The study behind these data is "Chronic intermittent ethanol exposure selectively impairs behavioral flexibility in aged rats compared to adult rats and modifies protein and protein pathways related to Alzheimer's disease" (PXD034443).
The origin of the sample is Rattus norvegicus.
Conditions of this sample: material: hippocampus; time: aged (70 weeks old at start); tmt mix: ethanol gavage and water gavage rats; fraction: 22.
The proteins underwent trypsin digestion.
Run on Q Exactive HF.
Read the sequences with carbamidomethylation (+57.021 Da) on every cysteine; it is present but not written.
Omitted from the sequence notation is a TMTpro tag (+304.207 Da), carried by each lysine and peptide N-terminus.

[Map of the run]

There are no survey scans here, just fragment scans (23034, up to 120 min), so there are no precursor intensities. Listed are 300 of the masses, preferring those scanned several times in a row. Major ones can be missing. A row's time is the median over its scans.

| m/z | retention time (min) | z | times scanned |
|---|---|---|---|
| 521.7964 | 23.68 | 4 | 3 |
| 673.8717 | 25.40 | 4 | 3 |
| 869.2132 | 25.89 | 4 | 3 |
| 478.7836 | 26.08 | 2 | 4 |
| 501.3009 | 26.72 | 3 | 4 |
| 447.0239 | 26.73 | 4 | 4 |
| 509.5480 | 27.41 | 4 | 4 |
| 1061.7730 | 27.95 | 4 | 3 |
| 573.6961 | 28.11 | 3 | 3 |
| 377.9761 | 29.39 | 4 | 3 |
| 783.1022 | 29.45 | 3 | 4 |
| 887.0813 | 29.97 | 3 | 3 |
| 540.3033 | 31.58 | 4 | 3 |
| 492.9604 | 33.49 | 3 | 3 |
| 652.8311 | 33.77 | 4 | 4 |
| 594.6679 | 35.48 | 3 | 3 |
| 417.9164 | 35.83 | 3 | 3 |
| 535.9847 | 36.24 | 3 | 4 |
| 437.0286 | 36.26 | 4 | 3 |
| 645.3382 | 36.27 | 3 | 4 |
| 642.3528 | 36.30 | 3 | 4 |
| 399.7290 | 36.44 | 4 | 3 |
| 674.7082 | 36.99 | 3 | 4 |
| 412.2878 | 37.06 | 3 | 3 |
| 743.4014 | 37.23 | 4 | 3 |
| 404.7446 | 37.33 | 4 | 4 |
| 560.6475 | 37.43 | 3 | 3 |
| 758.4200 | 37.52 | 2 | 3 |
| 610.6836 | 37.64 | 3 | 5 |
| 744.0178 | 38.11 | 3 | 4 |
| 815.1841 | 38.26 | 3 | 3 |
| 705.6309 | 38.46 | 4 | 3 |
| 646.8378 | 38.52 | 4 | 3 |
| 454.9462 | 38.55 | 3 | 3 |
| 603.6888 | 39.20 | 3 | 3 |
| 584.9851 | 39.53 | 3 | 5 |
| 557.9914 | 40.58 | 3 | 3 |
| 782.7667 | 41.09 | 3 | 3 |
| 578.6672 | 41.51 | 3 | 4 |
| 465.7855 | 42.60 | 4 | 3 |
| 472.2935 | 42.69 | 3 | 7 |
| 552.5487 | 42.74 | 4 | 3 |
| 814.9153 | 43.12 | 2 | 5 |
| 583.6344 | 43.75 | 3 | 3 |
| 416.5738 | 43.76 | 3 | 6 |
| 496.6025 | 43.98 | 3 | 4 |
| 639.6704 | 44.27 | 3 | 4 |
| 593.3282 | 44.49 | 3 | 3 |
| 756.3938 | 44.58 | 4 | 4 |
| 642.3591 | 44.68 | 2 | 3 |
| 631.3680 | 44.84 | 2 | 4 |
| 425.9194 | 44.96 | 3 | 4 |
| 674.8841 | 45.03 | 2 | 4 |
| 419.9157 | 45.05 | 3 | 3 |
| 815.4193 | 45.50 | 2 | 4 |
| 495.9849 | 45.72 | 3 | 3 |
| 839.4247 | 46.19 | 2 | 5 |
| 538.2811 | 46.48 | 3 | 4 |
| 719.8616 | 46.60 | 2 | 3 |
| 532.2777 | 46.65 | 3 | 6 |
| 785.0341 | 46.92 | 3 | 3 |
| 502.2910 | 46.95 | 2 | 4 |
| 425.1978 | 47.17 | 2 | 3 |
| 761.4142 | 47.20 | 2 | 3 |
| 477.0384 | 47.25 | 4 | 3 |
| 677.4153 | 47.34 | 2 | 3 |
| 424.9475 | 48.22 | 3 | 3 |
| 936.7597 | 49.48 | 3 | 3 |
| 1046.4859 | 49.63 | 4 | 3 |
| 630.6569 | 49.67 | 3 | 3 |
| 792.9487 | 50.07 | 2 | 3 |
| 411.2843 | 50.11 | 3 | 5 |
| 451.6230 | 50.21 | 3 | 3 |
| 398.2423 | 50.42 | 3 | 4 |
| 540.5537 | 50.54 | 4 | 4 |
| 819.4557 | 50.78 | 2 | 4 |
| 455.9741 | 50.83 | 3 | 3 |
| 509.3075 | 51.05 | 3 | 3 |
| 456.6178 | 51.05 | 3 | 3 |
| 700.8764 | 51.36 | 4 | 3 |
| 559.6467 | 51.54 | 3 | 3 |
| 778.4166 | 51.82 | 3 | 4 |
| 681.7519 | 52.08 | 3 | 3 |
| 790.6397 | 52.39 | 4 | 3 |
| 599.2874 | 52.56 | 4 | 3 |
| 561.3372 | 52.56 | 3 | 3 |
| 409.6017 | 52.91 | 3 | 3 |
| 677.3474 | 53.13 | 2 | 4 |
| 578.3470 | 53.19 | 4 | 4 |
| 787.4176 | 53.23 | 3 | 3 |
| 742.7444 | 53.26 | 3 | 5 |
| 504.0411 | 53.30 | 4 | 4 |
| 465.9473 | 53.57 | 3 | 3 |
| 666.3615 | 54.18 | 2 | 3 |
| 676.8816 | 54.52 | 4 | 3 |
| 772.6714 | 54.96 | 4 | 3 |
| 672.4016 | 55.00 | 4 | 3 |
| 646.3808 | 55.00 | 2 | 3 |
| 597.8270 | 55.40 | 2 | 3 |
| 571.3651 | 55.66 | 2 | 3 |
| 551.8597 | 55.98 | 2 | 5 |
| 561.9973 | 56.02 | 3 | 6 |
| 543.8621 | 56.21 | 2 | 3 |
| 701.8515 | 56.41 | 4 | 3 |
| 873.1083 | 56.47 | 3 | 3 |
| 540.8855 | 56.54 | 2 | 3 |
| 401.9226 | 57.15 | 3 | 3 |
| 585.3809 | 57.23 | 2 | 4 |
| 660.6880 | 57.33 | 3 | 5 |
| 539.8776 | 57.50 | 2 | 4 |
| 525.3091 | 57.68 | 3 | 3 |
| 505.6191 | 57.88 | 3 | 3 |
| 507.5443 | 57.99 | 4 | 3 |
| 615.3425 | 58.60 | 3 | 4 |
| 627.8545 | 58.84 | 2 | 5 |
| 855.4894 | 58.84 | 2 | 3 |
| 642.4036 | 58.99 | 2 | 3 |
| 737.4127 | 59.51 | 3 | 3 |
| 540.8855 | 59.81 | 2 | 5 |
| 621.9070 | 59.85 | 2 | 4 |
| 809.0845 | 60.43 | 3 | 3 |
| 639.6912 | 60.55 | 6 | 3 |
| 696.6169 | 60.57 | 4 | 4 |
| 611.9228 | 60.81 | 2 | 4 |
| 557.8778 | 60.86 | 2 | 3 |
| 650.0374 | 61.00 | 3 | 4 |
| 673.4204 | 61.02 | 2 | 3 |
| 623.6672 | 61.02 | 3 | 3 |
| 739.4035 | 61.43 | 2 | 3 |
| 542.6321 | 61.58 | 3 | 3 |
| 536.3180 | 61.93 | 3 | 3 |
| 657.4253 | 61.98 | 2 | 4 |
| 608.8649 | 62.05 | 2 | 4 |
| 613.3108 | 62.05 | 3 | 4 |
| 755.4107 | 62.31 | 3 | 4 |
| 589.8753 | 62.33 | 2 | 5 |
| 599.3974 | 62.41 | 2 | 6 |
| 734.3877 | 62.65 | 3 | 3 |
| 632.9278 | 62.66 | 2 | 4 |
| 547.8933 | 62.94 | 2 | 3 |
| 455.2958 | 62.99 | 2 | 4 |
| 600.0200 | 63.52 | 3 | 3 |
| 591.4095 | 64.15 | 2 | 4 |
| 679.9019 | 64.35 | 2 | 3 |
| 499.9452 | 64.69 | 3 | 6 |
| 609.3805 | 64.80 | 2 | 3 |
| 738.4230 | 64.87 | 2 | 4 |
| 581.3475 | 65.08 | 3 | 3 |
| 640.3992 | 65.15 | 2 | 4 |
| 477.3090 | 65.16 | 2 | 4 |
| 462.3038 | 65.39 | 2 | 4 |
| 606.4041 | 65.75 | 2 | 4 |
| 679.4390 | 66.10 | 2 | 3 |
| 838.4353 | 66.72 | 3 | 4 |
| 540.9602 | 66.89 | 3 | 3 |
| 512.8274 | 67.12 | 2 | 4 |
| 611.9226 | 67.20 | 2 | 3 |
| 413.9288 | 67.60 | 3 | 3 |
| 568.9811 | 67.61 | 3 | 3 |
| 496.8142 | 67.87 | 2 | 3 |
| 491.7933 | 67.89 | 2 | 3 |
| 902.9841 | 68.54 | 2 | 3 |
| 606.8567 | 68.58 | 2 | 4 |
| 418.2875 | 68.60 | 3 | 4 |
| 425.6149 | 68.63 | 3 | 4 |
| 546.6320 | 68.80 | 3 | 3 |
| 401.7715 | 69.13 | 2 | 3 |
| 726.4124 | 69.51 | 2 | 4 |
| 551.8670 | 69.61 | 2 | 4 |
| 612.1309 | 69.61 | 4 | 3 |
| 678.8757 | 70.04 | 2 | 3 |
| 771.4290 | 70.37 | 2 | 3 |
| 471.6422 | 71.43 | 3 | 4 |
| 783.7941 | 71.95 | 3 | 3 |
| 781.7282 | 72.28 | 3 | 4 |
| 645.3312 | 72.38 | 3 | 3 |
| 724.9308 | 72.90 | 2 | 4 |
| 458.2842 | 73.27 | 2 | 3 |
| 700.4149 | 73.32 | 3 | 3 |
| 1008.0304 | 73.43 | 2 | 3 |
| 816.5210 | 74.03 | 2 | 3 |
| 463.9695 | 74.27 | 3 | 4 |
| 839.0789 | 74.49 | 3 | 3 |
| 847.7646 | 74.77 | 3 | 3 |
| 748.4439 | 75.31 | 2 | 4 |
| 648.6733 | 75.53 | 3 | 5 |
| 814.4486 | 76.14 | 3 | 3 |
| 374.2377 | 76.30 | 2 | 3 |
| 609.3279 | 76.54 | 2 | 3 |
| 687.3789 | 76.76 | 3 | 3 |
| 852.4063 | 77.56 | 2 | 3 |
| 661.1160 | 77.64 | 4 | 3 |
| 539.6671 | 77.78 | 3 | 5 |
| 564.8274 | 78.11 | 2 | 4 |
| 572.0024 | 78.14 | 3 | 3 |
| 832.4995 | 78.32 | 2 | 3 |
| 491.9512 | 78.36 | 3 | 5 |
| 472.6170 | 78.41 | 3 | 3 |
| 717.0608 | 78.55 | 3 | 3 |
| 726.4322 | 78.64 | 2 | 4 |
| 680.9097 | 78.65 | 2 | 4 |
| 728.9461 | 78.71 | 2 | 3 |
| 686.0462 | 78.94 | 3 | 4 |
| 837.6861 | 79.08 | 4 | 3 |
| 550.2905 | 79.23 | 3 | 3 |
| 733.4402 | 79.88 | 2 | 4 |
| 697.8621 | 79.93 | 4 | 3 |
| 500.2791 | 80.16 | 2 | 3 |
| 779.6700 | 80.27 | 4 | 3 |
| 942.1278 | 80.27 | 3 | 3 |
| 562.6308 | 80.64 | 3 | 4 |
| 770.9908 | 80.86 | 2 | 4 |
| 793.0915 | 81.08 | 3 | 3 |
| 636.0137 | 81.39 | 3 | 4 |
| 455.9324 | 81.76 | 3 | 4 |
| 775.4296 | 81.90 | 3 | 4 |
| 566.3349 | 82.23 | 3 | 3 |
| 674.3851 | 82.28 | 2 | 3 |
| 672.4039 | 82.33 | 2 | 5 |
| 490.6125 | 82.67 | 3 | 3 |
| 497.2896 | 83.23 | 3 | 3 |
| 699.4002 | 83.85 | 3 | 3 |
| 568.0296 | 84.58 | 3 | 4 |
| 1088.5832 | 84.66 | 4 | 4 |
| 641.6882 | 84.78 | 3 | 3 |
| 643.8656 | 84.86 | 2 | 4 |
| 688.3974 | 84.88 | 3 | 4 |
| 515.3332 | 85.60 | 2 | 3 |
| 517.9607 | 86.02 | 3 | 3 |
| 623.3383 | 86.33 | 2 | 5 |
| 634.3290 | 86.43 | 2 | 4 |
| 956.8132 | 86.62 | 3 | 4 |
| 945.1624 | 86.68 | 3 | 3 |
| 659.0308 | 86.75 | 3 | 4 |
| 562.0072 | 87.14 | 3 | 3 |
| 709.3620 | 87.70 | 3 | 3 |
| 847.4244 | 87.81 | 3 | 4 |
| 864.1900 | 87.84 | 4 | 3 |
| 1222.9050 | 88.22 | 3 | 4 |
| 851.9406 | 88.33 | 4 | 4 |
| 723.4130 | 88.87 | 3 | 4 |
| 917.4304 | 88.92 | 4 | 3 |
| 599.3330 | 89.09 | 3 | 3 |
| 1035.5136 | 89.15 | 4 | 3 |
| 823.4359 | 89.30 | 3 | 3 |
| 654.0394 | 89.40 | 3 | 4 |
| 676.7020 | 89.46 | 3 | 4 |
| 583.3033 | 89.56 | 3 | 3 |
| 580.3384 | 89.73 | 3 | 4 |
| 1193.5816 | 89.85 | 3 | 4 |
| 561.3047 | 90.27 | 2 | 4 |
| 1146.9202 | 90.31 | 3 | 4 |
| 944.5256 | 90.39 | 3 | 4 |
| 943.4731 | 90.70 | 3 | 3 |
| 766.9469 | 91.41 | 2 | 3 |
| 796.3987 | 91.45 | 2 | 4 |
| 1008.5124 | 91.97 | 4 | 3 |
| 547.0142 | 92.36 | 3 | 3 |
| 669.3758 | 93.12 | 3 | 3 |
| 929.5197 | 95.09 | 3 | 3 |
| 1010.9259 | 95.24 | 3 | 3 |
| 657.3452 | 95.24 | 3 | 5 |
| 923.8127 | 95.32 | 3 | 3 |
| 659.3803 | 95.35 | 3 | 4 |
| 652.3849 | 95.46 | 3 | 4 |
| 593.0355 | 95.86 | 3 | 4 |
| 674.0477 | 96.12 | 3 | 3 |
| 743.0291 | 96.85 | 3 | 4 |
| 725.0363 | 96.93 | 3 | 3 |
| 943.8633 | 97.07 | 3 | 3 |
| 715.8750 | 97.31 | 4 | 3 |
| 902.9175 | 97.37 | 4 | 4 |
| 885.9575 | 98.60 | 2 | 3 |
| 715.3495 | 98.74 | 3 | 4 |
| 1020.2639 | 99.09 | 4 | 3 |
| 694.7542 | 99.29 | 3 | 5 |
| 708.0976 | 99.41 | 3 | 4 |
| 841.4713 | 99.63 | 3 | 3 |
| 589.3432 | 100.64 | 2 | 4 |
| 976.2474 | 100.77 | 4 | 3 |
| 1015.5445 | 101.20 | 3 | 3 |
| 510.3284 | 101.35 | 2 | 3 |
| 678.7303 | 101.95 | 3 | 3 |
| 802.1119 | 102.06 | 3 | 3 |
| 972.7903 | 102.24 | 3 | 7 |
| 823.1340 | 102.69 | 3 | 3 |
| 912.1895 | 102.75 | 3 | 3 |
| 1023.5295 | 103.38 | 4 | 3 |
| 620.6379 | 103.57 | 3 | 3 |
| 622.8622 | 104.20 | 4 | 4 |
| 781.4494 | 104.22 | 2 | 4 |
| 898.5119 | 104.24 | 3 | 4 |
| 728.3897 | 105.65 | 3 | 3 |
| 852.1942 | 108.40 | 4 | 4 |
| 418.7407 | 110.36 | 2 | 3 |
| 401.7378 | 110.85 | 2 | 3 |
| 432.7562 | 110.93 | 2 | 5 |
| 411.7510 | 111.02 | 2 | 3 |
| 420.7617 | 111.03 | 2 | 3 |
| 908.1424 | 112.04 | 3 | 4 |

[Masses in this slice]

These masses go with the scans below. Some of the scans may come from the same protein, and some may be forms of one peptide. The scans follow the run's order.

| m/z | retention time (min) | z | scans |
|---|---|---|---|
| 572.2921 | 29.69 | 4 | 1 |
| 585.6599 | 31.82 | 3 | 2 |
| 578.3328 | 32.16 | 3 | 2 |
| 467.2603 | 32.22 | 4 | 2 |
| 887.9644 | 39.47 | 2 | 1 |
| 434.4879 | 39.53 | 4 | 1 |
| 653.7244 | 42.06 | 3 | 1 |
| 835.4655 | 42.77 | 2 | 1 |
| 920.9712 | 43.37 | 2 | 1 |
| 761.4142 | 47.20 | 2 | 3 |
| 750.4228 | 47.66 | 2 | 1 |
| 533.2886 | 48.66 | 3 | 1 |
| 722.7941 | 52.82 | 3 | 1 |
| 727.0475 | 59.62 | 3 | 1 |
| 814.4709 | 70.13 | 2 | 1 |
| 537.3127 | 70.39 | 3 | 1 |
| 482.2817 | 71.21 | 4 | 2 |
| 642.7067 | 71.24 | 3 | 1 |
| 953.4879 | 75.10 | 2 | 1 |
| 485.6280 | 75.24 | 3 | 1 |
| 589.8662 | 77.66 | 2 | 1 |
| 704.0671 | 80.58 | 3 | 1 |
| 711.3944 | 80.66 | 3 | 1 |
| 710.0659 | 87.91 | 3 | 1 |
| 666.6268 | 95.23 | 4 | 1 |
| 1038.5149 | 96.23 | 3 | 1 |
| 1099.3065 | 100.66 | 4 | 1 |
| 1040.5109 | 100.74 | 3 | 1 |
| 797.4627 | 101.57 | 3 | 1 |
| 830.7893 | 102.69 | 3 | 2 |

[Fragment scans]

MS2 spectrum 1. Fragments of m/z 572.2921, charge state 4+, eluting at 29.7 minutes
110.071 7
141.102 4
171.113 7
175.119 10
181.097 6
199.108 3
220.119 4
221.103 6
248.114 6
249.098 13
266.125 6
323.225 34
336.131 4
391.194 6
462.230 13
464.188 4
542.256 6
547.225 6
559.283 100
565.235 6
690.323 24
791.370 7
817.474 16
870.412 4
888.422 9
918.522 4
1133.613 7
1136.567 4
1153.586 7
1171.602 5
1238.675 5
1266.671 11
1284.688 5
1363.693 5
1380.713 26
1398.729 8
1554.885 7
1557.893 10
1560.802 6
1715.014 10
Suggested sequence: QHSQTPSTLNPTMPASER [0.99]
Peak assignments: [(110.071, "imm(H)"), (171.113, "internal TP-CO"), (175.119, "y1"), (181.097, "internal TP-H2O"), (199.108, "internal TP"), (391.194, "y3"), (462.230, "y4"), (542.256, "y5-NH3"), (559.283, "y5"), (690.323, "y6"), (791.370, "y7"), (870.412, "y8-H2O"), (888.422, "y8"), (1153.586, "b8-H2O"), (1171.602, "b8"), (1266.671, "b9-H2O"), (1284.688, "b9"), (1380.713, "b10-H2O"), (1398.729, "b10")]

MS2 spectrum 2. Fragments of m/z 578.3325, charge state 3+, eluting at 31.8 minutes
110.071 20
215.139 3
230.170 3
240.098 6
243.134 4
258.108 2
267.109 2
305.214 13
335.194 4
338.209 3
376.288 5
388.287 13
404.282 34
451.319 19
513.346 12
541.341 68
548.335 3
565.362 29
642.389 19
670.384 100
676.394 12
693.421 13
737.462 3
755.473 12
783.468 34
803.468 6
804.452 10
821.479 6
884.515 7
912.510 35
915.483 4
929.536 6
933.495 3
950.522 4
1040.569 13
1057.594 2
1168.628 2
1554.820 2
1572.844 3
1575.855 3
Suggested sequence: VHELEQQNK [0.99]
Peak assignments: [(110.071, "imm(H)"), (215.139, "internal EL-CO"), (240.098, "internal EQ-H2O"), (243.134, "internal EL"), (258.108, "internal EQ"), (267.109, "internal HE"), (305.214, "tag ion"), (376.288, "a1"), (404.282, "b1"), (451.319, "y1"), (513.346, "a2"), (541.341, "b2"), (548.335, "y2-NH3"), (565.362, "y2"), (642.389, "a3"), (670.384, "b3"), (676.394, "y3-NH3"), (693.421, "y3"), (755.473, "a4"), (783.468, "b4"), (803.468, "y4-H2O"), (804.452, "y4-NH3"), (821.479, "y4"), (884.515, "a5"), (912.510, "b5"), (933.495, "y5-NH3"), (950.522, "y5"), (1040.569, "b6"), (1168.628, "b7")]

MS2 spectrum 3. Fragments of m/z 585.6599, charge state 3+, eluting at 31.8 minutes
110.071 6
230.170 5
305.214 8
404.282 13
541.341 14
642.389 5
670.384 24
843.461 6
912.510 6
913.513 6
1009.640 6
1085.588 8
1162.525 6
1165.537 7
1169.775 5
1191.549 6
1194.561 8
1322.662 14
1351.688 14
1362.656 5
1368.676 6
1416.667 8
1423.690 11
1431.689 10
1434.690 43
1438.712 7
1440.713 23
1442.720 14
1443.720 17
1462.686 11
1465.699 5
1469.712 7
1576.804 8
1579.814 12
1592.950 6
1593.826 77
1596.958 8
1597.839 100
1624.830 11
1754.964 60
Suggested sequence: unassigned

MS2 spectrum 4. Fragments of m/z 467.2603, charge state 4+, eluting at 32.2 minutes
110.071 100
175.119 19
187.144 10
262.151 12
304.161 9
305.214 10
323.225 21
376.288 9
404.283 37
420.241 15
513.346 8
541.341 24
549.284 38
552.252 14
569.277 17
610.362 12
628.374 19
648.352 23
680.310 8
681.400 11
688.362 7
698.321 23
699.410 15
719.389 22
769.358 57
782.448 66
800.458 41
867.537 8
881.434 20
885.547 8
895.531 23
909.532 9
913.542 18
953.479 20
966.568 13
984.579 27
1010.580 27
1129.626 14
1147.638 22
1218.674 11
Suggested sequence: VHSATLAIAEQHER [0.99]
Peak assignments: [(110.071, "imm(H)"), (175.119, "y1"), (304.161, "y2"), (305.214, "tag ion"), (376.288, "a1"), (404.283, "b1"), (513.346, "a2"), (541.341, "b2"), (552.252, "y4-NH3"), (569.277, "y4"), (610.362, "b3-H2O"), (628.374, "b3"), (680.310, "y5-H2O"), (681.400, "b4-H2O"), (698.321, "y5"), (699.410, "b4"), (769.358, "y6"), (782.448, "b5-H2O"), (800.458, "b5"), (885.547, "a6"), (895.531, "b6-H2O"), (913.542, "b6"), (953.479, "y8"), (966.568, "b7-H2O"), (984.579, "b7")]

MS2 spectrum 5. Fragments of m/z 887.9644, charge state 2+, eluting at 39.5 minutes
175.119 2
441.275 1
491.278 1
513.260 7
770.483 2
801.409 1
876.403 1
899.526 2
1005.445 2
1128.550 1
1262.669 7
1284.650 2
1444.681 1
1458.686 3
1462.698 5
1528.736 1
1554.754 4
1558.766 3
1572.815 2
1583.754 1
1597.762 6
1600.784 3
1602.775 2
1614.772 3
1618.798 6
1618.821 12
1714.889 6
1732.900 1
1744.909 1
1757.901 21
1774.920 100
Suggested sequence: ADFSEEYKR, carrying a sodium ion in place of a proton (+21.982 Da) at an undetermined site [0.40]
Peak assignments: [(175.119, "y1"), (513.260, "b2"), (770.483, "y3"), (876.403, "b5"), (899.526, "y4"), (1005.445, "b6"), (1262.669, "y7"), (1774.920, "parent")]

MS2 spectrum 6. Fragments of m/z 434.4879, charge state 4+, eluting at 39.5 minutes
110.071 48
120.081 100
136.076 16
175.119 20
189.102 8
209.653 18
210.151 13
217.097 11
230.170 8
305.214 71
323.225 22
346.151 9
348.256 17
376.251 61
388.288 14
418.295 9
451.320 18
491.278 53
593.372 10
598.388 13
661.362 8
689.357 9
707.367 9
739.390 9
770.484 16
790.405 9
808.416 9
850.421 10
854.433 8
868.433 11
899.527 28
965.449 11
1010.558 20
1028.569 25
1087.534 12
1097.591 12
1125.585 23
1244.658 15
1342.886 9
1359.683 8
Suggested sequence: ADFS(-h2o)EEYKR [0.90]
Peak assignments: [(120.081, "imm(F)"), (136.076, "imm(Y)"), (175.119, "y1"), (189.102, "internal FS(-h2o)-CO"), (217.097, "internal FS(-h2o)"), (305.214, "tag ion"), (348.256, "a1"), (376.251, "b1"), (491.278, "b2"), (689.357, "b4-H2O"), (707.367, "b4"), (770.484, "y3"), (899.527, "y4"), (965.449, "b6"), (1010.558, "y5-H2O"), (1028.569, "y5"), (1097.591, "y6"), (1244.658, "y7"), (1359.683, "y8")]

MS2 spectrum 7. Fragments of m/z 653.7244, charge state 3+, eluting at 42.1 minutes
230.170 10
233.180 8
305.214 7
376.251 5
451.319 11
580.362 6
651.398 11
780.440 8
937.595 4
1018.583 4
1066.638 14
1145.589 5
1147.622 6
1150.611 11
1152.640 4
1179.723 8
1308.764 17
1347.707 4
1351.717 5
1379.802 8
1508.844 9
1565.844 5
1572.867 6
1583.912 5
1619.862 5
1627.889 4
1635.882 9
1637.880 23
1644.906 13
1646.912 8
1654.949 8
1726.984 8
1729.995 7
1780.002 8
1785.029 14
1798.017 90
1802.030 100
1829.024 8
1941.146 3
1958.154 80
Suggested sequence: AKEELEAEK [0.99]
Peak assignments: [(305.214, "tag ion"), (376.251, "b1"), (451.319, "y1"), (580.362, "y2"), (651.398, "y3"), (780.440, "y4"), (937.595, "b3"), (1066.638, "b4"), (1179.723, "b5"), (1308.764, "b6"), (1379.802, "b7"), (1508.844, "b8"), (1583.912, "y8")]

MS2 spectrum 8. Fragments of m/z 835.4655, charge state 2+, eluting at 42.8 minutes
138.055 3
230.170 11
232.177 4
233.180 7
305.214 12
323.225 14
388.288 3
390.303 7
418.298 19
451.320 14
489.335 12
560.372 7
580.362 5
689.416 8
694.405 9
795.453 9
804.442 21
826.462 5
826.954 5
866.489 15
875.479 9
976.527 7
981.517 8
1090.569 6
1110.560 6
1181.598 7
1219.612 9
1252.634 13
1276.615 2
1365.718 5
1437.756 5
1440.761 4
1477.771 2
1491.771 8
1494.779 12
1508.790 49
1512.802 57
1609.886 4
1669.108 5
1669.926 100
Suggested sequence: LAAEDATNEK [0.99]
Peak assignments: [(305.214, "tag ion"), (390.303, "a1"), (418.298, "b1"), (451.320, "y1"), (489.335, "b2"), (560.372, "b3"), (580.362, "y2"), (689.416, "b4"), (694.405, "y3"), (795.453, "y4"), (804.442, "b5"), (826.462, "parent-H2O(2+)"), (826.954, "parent-NH3(2+)"), (866.489, "y5"), (875.479, "b6"), (976.527, "b7"), (981.517, "y6"), (1090.569, "b8"), (1110.560, "y7"), (1181.598, "y8"), (1219.612, "b9"), (1252.634, "y9"), (1669.926, "parent")]

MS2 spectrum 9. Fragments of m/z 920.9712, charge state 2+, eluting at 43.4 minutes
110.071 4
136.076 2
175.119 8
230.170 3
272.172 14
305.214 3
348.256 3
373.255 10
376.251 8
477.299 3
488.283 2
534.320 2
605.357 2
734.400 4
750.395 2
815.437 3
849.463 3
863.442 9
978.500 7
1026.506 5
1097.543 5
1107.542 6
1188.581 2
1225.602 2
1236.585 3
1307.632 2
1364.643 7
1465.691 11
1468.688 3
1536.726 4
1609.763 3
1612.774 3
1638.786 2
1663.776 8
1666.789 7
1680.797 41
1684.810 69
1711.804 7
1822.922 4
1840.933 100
Suggested sequence: ATGAEEYAQQDVVR [0.99]
Peak assignments: [(136.076, "imm(Y)"), (175.119, "y1"), (305.214, "tag ion"), (348.256, "a1"), (373.255, "y3"), (376.251, "b1"), (477.299, "b2"), (488.283, "y4"), (534.320, "b3"), (605.357, "b4"), (734.400, "b5"), (815.437, "y7"), (863.442, "b6"), (978.500, "y8"), (1026.506, "b7"), (1097.543, "b8"), (1107.542, "y9"), (1225.602, "b9"), (1236.585, "y10"), (1307.632, "y11"), (1364.643, "y12"), (1465.691, "y13"), (1468.688, "b11"), (1840.933, "parent")]

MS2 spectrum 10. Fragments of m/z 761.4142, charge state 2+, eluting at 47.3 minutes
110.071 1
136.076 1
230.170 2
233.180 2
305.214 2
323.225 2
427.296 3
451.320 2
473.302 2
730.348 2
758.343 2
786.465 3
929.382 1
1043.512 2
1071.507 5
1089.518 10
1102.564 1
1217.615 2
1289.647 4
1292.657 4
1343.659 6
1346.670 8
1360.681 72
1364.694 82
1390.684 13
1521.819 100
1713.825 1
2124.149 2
Suggested sequence: GMNEALEK and a sodium ion in place of a proton (+21.982 Da), position not fixed by the fragments [0.35]
Peak assignments: [(305.214, "tag ion"), (451.320, "y1"), (786.465, "y4"), (1043.512, "a7"), (1071.507, "b7"), (1521.819, "parent")]

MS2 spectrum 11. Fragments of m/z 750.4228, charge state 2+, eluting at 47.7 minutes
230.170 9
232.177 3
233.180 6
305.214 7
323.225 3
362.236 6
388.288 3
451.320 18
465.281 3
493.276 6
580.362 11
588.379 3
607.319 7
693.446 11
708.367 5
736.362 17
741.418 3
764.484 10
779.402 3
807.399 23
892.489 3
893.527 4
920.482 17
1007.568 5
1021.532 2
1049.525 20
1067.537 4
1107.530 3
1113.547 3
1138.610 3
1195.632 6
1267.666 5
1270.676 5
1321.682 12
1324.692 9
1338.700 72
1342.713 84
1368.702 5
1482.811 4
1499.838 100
Suggested sequence: GMNEALEK [0.99]
Peak assignments: [(305.214, "tag ion"), (362.236, "b1"), (451.320, "y1"), (465.281, "a2"), (493.276, "b2"), (580.362, "y2"), (607.319, "b3"), (693.446, "y3"), (708.367, "a4"), (736.362, "b4"), (741.418, "parent-H2O(2+)"), (764.484, "y4"), (779.402, "a5"), (807.399, "b5"), (892.489, "a6"), (893.527, "y5"), (920.482, "b6"), (1007.568, "y6"), (1021.532, "a7"), (1049.525, "b7"), (1138.610, "y7"), (1499.838, "parent")]

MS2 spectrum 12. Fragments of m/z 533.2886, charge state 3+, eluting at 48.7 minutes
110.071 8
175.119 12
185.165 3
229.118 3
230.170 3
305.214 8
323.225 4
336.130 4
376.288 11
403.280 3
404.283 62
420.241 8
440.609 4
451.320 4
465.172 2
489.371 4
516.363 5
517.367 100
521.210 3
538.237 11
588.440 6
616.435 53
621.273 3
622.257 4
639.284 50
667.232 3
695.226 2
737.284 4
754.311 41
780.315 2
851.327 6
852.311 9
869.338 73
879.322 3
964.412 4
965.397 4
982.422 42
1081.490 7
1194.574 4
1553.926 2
Suggested sequence: VLVLDDTN(-nh3)HER [0.70]
Peak assignments: [(110.071, "imm(H)"), (175.119, "y1"), (229.118, "internal LD"), (305.214, "tag ion"), (336.130, "internal TN(-nh3)H"), (376.288, "a1"), (404.283, "b1"), (465.172, "internal TN(-nh3)HE"), (489.371, "a2"), (517.367, "b2"), (521.210, "y4-NH3"), (538.237, "y4"), (588.440, "a3"), (616.435, "b3"), (621.273, "y5-H2O"), (622.257, "y5-NH3"), (639.284, "y5"), (737.284, "y6-NH3"), (754.311, "y6"), (851.327, "y7-H2O"), (852.311, "y7-NH3"), (869.338, "y7"), (964.412, "y8-H2O"), (965.397, "y8-NH3"), (982.422, "y8"), (1081.490, "y9"), (1194.574, "y10")]

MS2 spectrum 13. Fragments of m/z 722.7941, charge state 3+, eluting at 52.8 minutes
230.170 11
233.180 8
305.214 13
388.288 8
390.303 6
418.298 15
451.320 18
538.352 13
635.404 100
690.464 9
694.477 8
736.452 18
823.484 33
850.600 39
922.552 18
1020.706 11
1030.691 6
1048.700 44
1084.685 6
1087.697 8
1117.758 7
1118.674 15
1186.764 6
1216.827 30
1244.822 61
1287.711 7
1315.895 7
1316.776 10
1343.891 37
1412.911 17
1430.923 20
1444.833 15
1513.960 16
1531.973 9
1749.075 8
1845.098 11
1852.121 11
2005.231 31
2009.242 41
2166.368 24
Suggested sequence: IKPTPVVSTPSK [0.99]
Peak assignments: [(305.214, "tag ion"), (390.303, "a1"), (418.298, "b1"), (451.320, "y1"), (538.352, "y2"), (635.404, "y3"), (736.452, "y4"), (823.484, "y5"), (850.600, "b2"), (922.552, "y6"), (1020.706, "a4"), (1030.691, "b4-H2O"), (1048.700, "b4"), (1118.674, "y8"), (1216.827, "a6"), (1244.822, "b6"), (1315.895, "a7"), (1316.776, "y10"), (1343.891, "b7"), (1412.911, "b8-H2O"), (1430.923, "b8"), (1513.960, "b9-H2O"), (1531.973, "b9"), (1749.075, "y11"), (2166.368, "parent")]

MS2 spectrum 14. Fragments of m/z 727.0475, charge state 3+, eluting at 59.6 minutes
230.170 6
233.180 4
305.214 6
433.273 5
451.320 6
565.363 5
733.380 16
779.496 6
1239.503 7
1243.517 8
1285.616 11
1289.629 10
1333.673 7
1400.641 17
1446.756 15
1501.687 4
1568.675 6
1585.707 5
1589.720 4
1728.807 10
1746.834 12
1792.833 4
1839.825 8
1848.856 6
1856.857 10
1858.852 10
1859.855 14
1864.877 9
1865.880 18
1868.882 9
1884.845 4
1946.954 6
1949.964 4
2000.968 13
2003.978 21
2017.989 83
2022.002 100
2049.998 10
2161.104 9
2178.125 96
Suggested sequence: QNADISAMQDTINK with a sodium ion in place of a proton (+21.982 Da); the site is not settled [0.90]
Peak assignments: [(305.214, "tag ion"), (433.273, "b1"), (451.320, "y1"), (565.363, "y2"), (733.380, "b4"), (779.496, "y4"), (1333.673, "y9"), (1400.641, "b10"), (1446.756, "y10"), (1501.687, "b11"), (1728.807, "b13")]

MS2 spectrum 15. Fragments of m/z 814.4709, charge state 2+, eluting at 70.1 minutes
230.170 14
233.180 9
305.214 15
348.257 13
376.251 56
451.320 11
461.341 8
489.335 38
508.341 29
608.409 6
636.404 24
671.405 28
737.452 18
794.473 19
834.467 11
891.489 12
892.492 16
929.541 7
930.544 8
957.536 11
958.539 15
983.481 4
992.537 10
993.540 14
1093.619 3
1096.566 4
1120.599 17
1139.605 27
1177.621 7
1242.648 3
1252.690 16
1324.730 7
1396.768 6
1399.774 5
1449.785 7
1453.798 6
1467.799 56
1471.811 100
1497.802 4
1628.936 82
Suggested sequence: AIFTGYYGK [0.99]
Peak assignments: [(305.214, "tag ion"), (348.257, "a1"), (376.251, "b1"), (451.320, "y1"), (461.341, "a2"), (489.335, "b2"), (508.341, "y2"), (608.409, "a3"), (636.404, "b3"), (671.405, "y3"), (737.452, "b4"), (794.473, "b5"), (834.467, "y4"), (891.489, "y5"), (929.541, "a6"), (957.536, "b6"), (992.537, "y6"), (1120.599, "b7"), (1139.605, "y7"), (1177.621, "b8"), (1252.690, "y8")]

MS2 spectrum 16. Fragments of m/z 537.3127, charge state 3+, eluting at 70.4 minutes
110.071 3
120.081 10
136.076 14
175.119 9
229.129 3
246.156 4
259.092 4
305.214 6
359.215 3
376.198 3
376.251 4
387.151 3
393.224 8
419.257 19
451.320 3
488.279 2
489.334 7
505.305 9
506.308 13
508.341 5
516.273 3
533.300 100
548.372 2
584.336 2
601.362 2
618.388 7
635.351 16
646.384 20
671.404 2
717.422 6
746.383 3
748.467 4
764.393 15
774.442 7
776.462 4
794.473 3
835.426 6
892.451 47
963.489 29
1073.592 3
Suggested sequence: no confident match

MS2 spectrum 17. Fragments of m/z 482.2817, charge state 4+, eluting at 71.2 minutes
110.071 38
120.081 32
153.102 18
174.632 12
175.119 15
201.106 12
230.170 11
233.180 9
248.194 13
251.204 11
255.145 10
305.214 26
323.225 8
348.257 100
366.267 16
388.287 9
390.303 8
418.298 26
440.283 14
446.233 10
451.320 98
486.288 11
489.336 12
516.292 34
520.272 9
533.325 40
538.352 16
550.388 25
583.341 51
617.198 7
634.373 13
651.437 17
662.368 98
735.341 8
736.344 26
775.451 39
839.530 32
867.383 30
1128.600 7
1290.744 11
Suggested sequence: LDELQASDVTVK [0.99]
Peak assignments: [(305.214, "tag ion"), (390.303, "a1"), (418.298, "b1"), (451.320, "y1"), (533.325, "b2"), (550.388, "y2"), (634.373, "a3"), (651.437, "y3"), (662.368, "b3"), (775.451, "b4")]

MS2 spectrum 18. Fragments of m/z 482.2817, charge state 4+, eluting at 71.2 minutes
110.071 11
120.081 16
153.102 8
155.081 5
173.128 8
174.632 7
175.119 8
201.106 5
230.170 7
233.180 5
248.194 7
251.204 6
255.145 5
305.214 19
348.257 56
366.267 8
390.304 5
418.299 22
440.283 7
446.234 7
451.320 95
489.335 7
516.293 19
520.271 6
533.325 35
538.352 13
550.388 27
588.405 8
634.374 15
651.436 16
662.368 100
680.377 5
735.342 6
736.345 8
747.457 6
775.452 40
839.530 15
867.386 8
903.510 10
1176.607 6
Same precursor as scan 17 and at about the same time. Recurring here: scan 17's b1, b2, b3, b4, y1, y2 and y3.
Suggested sequence: LDELQASDVTVK [0.99]
Peak assignments: [(305.214, "tag ion"), (390.304, "a1"), (418.299, "b1"), (451.320, "y1"), (533.325, "b2"), (550.388, "y2"), (634.374, "a3"), (651.436, "y3"), (662.368, "b3"), (747.457, "a4"), (775.452, "b4"), (903.510, "b5"), (1176.607, "b8")]

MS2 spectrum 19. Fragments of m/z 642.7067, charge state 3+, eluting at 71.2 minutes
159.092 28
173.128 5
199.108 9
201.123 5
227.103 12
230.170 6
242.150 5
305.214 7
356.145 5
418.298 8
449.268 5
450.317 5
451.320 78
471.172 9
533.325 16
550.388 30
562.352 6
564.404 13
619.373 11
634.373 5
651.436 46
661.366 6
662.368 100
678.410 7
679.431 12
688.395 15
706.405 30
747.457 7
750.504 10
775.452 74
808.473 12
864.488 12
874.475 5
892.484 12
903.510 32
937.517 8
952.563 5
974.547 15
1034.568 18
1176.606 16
The same neutral mass as scan 17, at another charge and at about the same time. Recurring here: scan 17's b1, b2, b3, b4, y1, y2 and y3.
Suggested sequence: LDELQASDVTVK [0.99]
Peak assignments: [(173.128, "internal VT-CO"), (201.123, "internal VT"), (242.150, "internal LQ"), (305.214, "tag ion"), (418.298, "b1"), (451.320, "y1"), (533.325, "b2"), (550.388, "y2"), (634.373, "a3"), (651.436, "y3"), (662.368, "b3"), (688.395, "y10-H2O(2+)"), (747.457, "a4"), (750.504, "y4"), (775.452, "b4"), (903.510, "b5"), (952.563, "y6"), (974.547, "b6"), (1176.606, "b8")]
Probable co-eluting peptide: GSIGSWPEEDLK, 3+, precursor 642.69. Ions: b2 449.268, b3 562.352, y2 564.404, b4 619.373, y3 679.431, b5 706.405, y4 808.473, b6 892.484, y5 937.517, y6 1034.568

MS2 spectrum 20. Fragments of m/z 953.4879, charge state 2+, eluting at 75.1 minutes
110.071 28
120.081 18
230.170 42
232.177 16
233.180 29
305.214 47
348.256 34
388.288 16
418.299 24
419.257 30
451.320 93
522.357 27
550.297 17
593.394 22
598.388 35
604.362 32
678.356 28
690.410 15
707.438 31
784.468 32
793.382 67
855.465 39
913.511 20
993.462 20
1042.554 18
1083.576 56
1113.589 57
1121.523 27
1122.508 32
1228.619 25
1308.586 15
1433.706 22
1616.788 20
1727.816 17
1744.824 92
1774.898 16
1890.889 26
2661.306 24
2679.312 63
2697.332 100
Suggested sequence: NMQN(deam)AEEWFK [0.99]
Peak assignments: [(120.081, "imm(F)"), (305.214, "tag ion"), (419.257, "b1"), (451.320, "y1"), (550.297, "b2"), (598.388, "y2"), (678.356, "b3"), (784.468, "y3"), (793.382, "b4"), (913.511, "y4"), (993.462, "b6"), (1042.554, "y5"), (1113.589, "y6"), (1122.508, "b7"), (1228.619, "y7"), (1308.586, "b8")]

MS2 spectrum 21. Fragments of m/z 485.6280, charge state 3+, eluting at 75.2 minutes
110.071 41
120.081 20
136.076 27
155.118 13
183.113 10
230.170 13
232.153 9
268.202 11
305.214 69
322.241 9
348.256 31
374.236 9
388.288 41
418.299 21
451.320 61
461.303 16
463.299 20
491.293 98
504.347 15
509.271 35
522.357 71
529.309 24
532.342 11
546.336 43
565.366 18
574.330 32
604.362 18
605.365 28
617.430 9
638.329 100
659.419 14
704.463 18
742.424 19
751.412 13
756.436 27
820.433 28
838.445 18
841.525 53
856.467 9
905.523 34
Suggested sequence: unidentified

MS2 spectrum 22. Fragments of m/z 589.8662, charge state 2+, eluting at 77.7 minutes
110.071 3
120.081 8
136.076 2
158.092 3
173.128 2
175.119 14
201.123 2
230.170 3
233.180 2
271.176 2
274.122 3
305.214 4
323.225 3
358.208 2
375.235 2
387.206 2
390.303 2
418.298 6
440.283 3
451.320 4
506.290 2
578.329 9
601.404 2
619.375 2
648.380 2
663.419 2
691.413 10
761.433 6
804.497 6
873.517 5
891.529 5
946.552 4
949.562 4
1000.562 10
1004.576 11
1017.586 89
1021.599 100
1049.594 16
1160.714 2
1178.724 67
Suggested sequence: ICLLSLR [0.99]
Peak assignments: [(158.092, "y1-NH3"), (175.119, "y1"), (271.176, "y2-NH3"), (305.214, "tag ion"), (358.208, "y3-NH3"), (375.235, "y3"), (390.303, "a1"), (418.298, "b1"), (578.329, "b2"), (601.404, "y5"), (663.419, "a3"), (691.413, "b3"), (761.433, "y6"), (804.497, "b4"), (873.517, "b5-H2O"), (891.529, "b5"), (1178.724, "parent")]

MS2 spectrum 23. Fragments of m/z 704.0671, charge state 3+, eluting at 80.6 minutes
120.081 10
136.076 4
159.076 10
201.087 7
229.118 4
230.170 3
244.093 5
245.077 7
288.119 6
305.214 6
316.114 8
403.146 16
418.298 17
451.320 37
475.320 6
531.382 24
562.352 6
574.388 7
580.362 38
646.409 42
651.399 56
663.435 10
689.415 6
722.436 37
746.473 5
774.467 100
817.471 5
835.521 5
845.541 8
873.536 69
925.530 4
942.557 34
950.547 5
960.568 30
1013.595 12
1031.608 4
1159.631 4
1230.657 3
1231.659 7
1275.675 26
Suggested sequence: LLDQVSAEDLAAEK [0.99]
Peak assignments: [(159.076, "internal SA"), (201.087, "internal AE"), (229.118, "internal LD"), (244.093, "internal DQ"), (245.077, "internal ED"), (288.119, "internal SAE"), (305.214, "tag ion"), (316.114, "internal AED"), (403.146, "internal SAED"), (418.298, "b1"), (451.320, "y1"), (531.382, "b2"), (562.352, "y2-H2O"), (580.362, "y2"), (646.409, "b3"), (651.399, "y3"), (722.436, "y4"), (746.473, "a4"), (774.467, "b4"), (835.521, "y5"), (845.541, "a5"), (873.536, "b5"), (942.557, "b6-H2O"), (950.547, "y6"), (960.568, "b6"), (1013.595, "b7-H2O"), (1031.608, "b7"), (1275.675, "b9")]

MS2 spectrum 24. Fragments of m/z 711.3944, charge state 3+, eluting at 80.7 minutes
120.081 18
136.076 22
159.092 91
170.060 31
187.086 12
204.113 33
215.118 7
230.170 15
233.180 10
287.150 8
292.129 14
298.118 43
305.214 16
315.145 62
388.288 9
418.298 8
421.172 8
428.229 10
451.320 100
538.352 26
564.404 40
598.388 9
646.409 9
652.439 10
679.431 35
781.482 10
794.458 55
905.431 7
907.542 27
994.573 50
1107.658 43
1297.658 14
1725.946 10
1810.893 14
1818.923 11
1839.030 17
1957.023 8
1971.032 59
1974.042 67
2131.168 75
Suggested sequence: LLDQVSAEDLAAEK and a sodium ion in place of a proton (+21.982 Da), position not fixed by the fragments [0.30]
Peak assignments: [(305.214, "tag ion"), (418.298, "b1"), (451.320, "y1"), (646.409, "b3"), (1297.658, "b9")]

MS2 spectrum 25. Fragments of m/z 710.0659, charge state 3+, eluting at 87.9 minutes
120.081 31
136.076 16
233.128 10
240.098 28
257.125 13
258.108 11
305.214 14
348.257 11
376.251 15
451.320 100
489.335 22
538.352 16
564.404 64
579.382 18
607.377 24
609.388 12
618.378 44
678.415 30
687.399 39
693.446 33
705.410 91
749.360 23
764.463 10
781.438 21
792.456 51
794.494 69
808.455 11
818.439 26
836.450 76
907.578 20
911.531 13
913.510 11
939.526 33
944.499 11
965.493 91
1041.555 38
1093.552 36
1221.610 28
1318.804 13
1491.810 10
Suggested sequence: AIESMEQQLTELK [0.99]
Peak assignments: [(240.098, "internal EQ-H2O"), (257.125, "internal QQ"), (258.108, "internal EQ"), (305.214, "tag ion"), (348.257, "a1"), (376.251, "b1"), (451.320, "y1"), (489.335, "b2"), (564.404, "y2"), (618.378, "b3"), (687.399, "b4-H2O"), (693.446, "y3"), (705.410, "b4"), (794.494, "y4"), (808.455, "a5"), (818.439, "b5-H2O"), (836.450, "b5"), (907.578, "y5"), (965.493, "b6"), (1093.552, "b7"), (1221.610, "b8")]

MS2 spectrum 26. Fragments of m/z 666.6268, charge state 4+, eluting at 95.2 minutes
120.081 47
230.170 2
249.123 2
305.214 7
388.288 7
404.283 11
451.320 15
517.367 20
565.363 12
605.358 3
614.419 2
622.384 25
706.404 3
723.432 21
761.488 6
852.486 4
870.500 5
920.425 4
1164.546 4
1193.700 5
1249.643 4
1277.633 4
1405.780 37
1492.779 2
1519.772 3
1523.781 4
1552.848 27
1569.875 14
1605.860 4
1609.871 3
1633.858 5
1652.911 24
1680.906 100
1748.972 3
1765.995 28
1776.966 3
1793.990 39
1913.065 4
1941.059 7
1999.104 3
Suggested sequence: VLPFFERPDFQLFTGNK [0.99]
Peak assignments: [(120.081, "imm(F)"), (249.123, "internal FT"), (305.214, "tag ion"), (404.283, "b1"), (451.320, "y1"), (517.367, "b2"), (565.363, "y2"), (605.358, "y3-NH3"), (614.419, "b3"), (622.384, "y3"), (706.404, "y4-NH3"), (723.432, "y4"), (761.488, "b4"), (852.486, "y5-H2O"), (870.500, "y5"), (1193.700, "b7"), (1405.780, "b9"), (1552.848, "b10"), (1609.871, "y11-NH3"), (1652.911, "a11"), (1680.906, "b11"), (1765.995, "a12"), (1776.966, "b12-NH3"), (1793.990, "b12"), (1913.065, "a13"), (1941.059, "b13")]

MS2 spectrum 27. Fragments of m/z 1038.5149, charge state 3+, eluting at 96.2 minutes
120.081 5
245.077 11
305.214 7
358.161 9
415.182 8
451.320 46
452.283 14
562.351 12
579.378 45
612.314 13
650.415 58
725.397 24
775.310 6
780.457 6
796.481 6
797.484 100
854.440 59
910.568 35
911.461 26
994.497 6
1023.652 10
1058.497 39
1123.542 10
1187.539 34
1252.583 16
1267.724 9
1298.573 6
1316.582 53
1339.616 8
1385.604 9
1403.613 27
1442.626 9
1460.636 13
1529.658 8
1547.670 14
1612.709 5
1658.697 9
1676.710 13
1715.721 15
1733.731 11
Suggested sequence: FCLEGM(ox)EESGSEGLDELIFAQK [0.99]
Peak assignments: [(120.081, "imm(F)"), (245.077, "internal DE"), (305.214, "tag ion"), (358.161, "internal LDE"), (415.182, "internal EGLD"), (451.320, "y1"), (452.283, "b1"), (562.351, "y2-NH3"), (579.378, "y2"), (612.314, "b2"), (650.415, "y3"), (725.397, "b3"), (780.457, "y4-NH3"), (797.484, "y4"), (854.440, "b4"), (910.568, "y5"), (911.461, "b5"), (994.497, "b6-CH4SO"), (1023.652, "y6"), (1058.497, "b6"), (1123.542, "b7-CH4SO"), (1187.539, "b7"), (1252.583, "b8-CH4SO"), (1267.724, "y8"), (1298.573, "b8-H2O"), (1316.582, "b8"), (1339.616, "b9-CH4SO"), (1385.604, "b9-H2O"), (1403.613, "b9"), (1442.626, "b10-H2O"), (1460.636, "b10"), (1529.658, "b11-H2O"), (1547.670, "b11"), (1612.709, "b12-CH4SO"), (1658.697, "b12-H2O"), (1676.710, "b12"), (1715.721, "b13-H2O"), (1733.731, "b13")]

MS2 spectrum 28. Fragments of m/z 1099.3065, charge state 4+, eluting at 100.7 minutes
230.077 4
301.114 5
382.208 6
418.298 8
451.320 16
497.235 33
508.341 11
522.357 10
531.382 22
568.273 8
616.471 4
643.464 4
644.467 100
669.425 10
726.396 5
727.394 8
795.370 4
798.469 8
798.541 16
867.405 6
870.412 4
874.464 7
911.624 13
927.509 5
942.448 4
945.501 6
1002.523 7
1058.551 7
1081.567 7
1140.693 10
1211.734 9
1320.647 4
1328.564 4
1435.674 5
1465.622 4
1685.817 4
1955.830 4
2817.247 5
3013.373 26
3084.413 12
Suggested sequence: ILIPGINDAVAPVTDEEHELYDHIDFDMEEFAK [0.99]
Peak assignments: [(230.077, "internal ND"), (301.114, "internal NDA"), (382.208, "internal PGIN"), (418.298, "b1"), (451.320, "y1"), (497.235, "internal PGIND"), (522.357, "y2"), (531.382, "b2"), (568.273, "internal PGINDA"), (616.471, "a3"), (644.467, "b3"), (669.425, "y3"), (798.469, "y4"), (798.541, "b5"), (911.624, "b6"), (927.509, "y5"), (1058.551, "y6"), (1140.693, "b8"), (1211.734, "b9"), (1320.647, "y8"), (1435.674, "y9"), (1685.817, "y11"), (2817.247, "y20"), (3013.373, "y22"), (3084.413, "y23")]

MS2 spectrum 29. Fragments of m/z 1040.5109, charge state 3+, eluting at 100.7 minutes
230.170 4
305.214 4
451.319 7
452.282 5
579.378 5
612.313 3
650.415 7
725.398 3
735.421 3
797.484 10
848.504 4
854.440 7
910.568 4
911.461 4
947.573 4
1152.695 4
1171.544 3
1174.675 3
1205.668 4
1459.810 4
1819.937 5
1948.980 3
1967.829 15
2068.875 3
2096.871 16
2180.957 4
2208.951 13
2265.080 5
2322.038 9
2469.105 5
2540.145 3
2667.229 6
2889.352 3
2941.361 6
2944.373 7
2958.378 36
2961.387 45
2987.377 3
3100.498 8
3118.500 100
Relative to scan 27, the neutral mass is about 5.99 Da heavier. The peaks in common include scan 27's b3, b4, b5, y1, y2, y3, y4 and y5.
Suggested sequence: FCLEGMEESGSEGLDELIFAQK with a sodium ion in place of a proton (+21.982 Da) (unlocalised) [0.90]
Peak assignments: [(305.214, "tag ion"), (451.319, "y1"), (452.282, "b1"), (579.378, "y2"), (612.313, "b2"), (650.415, "y3"), (725.398, "b3"), (797.484, "y4"), (854.440, "b4"), (910.568, "y5"), (911.461, "b5"), (1152.695, "y7"), (1171.544, "b7"), (1819.937, "y14"), (1948.980, "y15"), (1967.829, "b15"), (2068.875, "a16"), (2096.871, "b16")]

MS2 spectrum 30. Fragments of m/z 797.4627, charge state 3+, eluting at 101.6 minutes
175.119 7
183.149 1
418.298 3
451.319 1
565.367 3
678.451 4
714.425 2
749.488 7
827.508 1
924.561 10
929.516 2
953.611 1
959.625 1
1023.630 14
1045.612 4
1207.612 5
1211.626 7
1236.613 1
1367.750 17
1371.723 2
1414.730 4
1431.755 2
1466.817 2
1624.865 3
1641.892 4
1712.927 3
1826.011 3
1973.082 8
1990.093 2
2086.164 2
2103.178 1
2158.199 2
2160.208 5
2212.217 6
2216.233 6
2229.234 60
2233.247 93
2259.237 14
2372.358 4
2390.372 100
Suggested sequence: LFLAPLPSSDVPLGQQLLR with a sodium ion in place of a proton (+21.982 Da); the site is not settled [0.90]
Peak assignments: [(175.119, "y1"), (418.298, "b1"), (565.367, "b2"), (678.451, "b3"), (714.425, "y6"), (749.488, "b4"), (827.508, "y7"), (924.561, "y8"), (959.625, "b6"), (1023.630, "y9"), (1367.750, "b10"), (1414.730, "y13-NH3"), (1431.755, "y13"), (1466.817, "b11"), (1624.865, "y15-NH3"), (1641.892, "y15"), (1712.927, "y16"), (1826.011, "y17"), (1973.082, "y18"), (1990.093, "b16"), (2086.164, "b17-NH3"), (2103.178, "b17"), (2390.372, "parent")]

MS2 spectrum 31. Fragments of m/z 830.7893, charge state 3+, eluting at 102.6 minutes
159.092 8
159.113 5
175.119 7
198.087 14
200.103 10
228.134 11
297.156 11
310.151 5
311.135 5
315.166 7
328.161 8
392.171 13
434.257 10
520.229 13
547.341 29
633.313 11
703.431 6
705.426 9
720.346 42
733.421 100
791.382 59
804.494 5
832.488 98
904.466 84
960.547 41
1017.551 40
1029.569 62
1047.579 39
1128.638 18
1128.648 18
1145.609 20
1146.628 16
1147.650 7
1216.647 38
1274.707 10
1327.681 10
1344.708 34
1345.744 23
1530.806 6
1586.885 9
Suggested sequence: ELWVQSVQAQILASLQGCR [0.99]
Peak assignments: [(159.092, "imm(W)"), (175.119, "y1"), (200.103, "internal QA"), (228.134, "internal VQ"), (297.156, "internal VQS-H2O"), (315.166, "internal VQS"), (328.161, "internal QAQ"), (392.171, "y3"), (434.257, "b1"), (520.229, "y4"), (547.341, "b2"), (633.313, "y5"), (705.426, "a3"), (720.346, "y6"), (733.421, "b3"), (791.382, "y7"), (804.494, "a4"), (832.488, "b4"), (904.466, "y8"), (960.547, "b5"), (1017.551, "y9"), (1029.569, "b6-H2O"), (1047.579, "b6"), (1128.638, "b7-H2O"), (1145.609, "y10"), (1216.647, "y11"), (1274.707, "b8"), (1327.681, "y12-NH3"), (1344.708, "y12"), (1345.744, "b9"), (1530.806, "y14"), (1586.885, "b11")]

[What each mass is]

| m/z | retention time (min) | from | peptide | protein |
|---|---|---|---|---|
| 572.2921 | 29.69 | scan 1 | QHSQTPSTLNPTMPASER | Syngap1 |
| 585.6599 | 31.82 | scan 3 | unassigned | - |
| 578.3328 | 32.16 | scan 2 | VHELEQQNK | Nefl |
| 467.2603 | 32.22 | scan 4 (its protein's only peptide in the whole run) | VHSATLAIAEQHER | Dok6 (rests on one peptide) |
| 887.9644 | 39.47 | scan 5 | ADFSEEYKR plus a sodium ion in place of a proton (+21.982 Da), site not determined (only a guess) | Cnp, if the peptide is right |
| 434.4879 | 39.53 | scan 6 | ADFS(-h2o)EEYKR | Cnp |
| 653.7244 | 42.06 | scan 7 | AKEELEAEK | Tpr |
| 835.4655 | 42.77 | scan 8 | LAAEDATNEK | Nefl |
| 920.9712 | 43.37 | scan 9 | ATGAEEYAQQDVVR | Cnp |
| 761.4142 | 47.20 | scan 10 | GMNEALEK with a sodium ion in place of a proton (+21.982 Da); the site is not settled (only a guess) | Nefl, if the peptide is right |
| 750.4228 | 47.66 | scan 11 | GMNEALEK | Nefl |
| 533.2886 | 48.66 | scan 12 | VLVLDDTN(-nh3)HER (uncertain) | Cnp, if the peptide is right |
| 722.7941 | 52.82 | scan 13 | IKPTPVVSTPSK | Tpr |
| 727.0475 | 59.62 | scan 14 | QNADISAMQDTINK, carrying a sodium ion in place of a proton (+21.982 Da) at an undetermined site | Nefl |
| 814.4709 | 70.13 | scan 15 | AIFTGYYGK | Cnp |
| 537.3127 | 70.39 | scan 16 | unassigned | - |
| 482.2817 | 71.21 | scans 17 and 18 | LDELQASDVTVK | Tpr |
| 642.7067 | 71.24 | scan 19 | LDELQASDVTVK | Tpr |
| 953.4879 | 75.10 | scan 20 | NMQN(deam)AEEWFK | Nefl |
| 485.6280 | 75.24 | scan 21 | unassigned | - |
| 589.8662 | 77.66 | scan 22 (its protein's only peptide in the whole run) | ICLLSLR | Pals1 (rests on one peptide) |
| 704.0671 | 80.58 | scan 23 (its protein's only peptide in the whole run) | LLDQVSAEDLAAEK | Blvra (rests on one peptide) |
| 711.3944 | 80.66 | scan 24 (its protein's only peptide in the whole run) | LLDQVSAEDLAAEK plus a sodium ion in place of a proton (+21.982 Da), site not determined (only a guess) | Blvra, if the peptide is right (rests on one peptide) |
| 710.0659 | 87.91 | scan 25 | AIESMEQQLTELK | Tpr |
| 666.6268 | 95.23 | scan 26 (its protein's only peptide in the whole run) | VLPFFERPDFQLFTGNK | Ero1a (rests on one peptide) |
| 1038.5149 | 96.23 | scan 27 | FCLEGM(ox)EESGSEGLDELIFAQK | Cndp2 |
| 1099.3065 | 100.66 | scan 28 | ILIPGINDAVAPVTDEEHELYDHIDFDMEEFAK | Cndp2 |
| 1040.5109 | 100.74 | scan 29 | FCLEGMEESGSEGLDELIFAQK with a sodium ion in place of a proton (+21.982 Da); the site is not settled | Cndp2 |
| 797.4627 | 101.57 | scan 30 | LFLAPLPSSDVPLGQQLLR, carrying a sodium ion in place of a proton (+21.982 Da) at an undetermined site | Agap3 |
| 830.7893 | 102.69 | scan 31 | ELWVQSVQAQILASLQGCR | Agap3 |

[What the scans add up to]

- Scans 2, 8, 11, 14 and 20: 5 peptides of Neurofilament light polypeptide (Nefl, P19527). These scans cover residues 108-116, 148-157, 273-282, 325-332 and 341-354 of its 542 residues. Scan 10 may belong here too.
- Scans 6, 9 and 15: 3 peptides of 2',3'-cyclic-nucleotide 3'-phosphodiesterase (Cnp, P13233). These scans cover residues 94-102, 261-274 and 391-399 of its 420 residues. Scans 5 and 12 may belong here too.
- Scans 7, 13, 17, 18, 19 and 25: 4 peptides of Nucleoprotein TPR (Tpr, F1MA98). These scans cover residues 116-124, 166-177, 1025-1037 and 1668-1679 of its 2360 residues.
- Scans 27, 28 and 29: 2 peptides of Cytosolic non-specific dipeptidase (Cndp2, Q6Q0N1). These scans cover residues 160-181 and 257-289 of its 475 residues.
- Scans 30 and 31: 2 peptides of Arf-GAP with GTPase, ANK repeat and PH domain-containing protein 3 (Agap3, A0A0G2K2D4). These scans cover residues 628-646 and 771-789 of its 909 residues.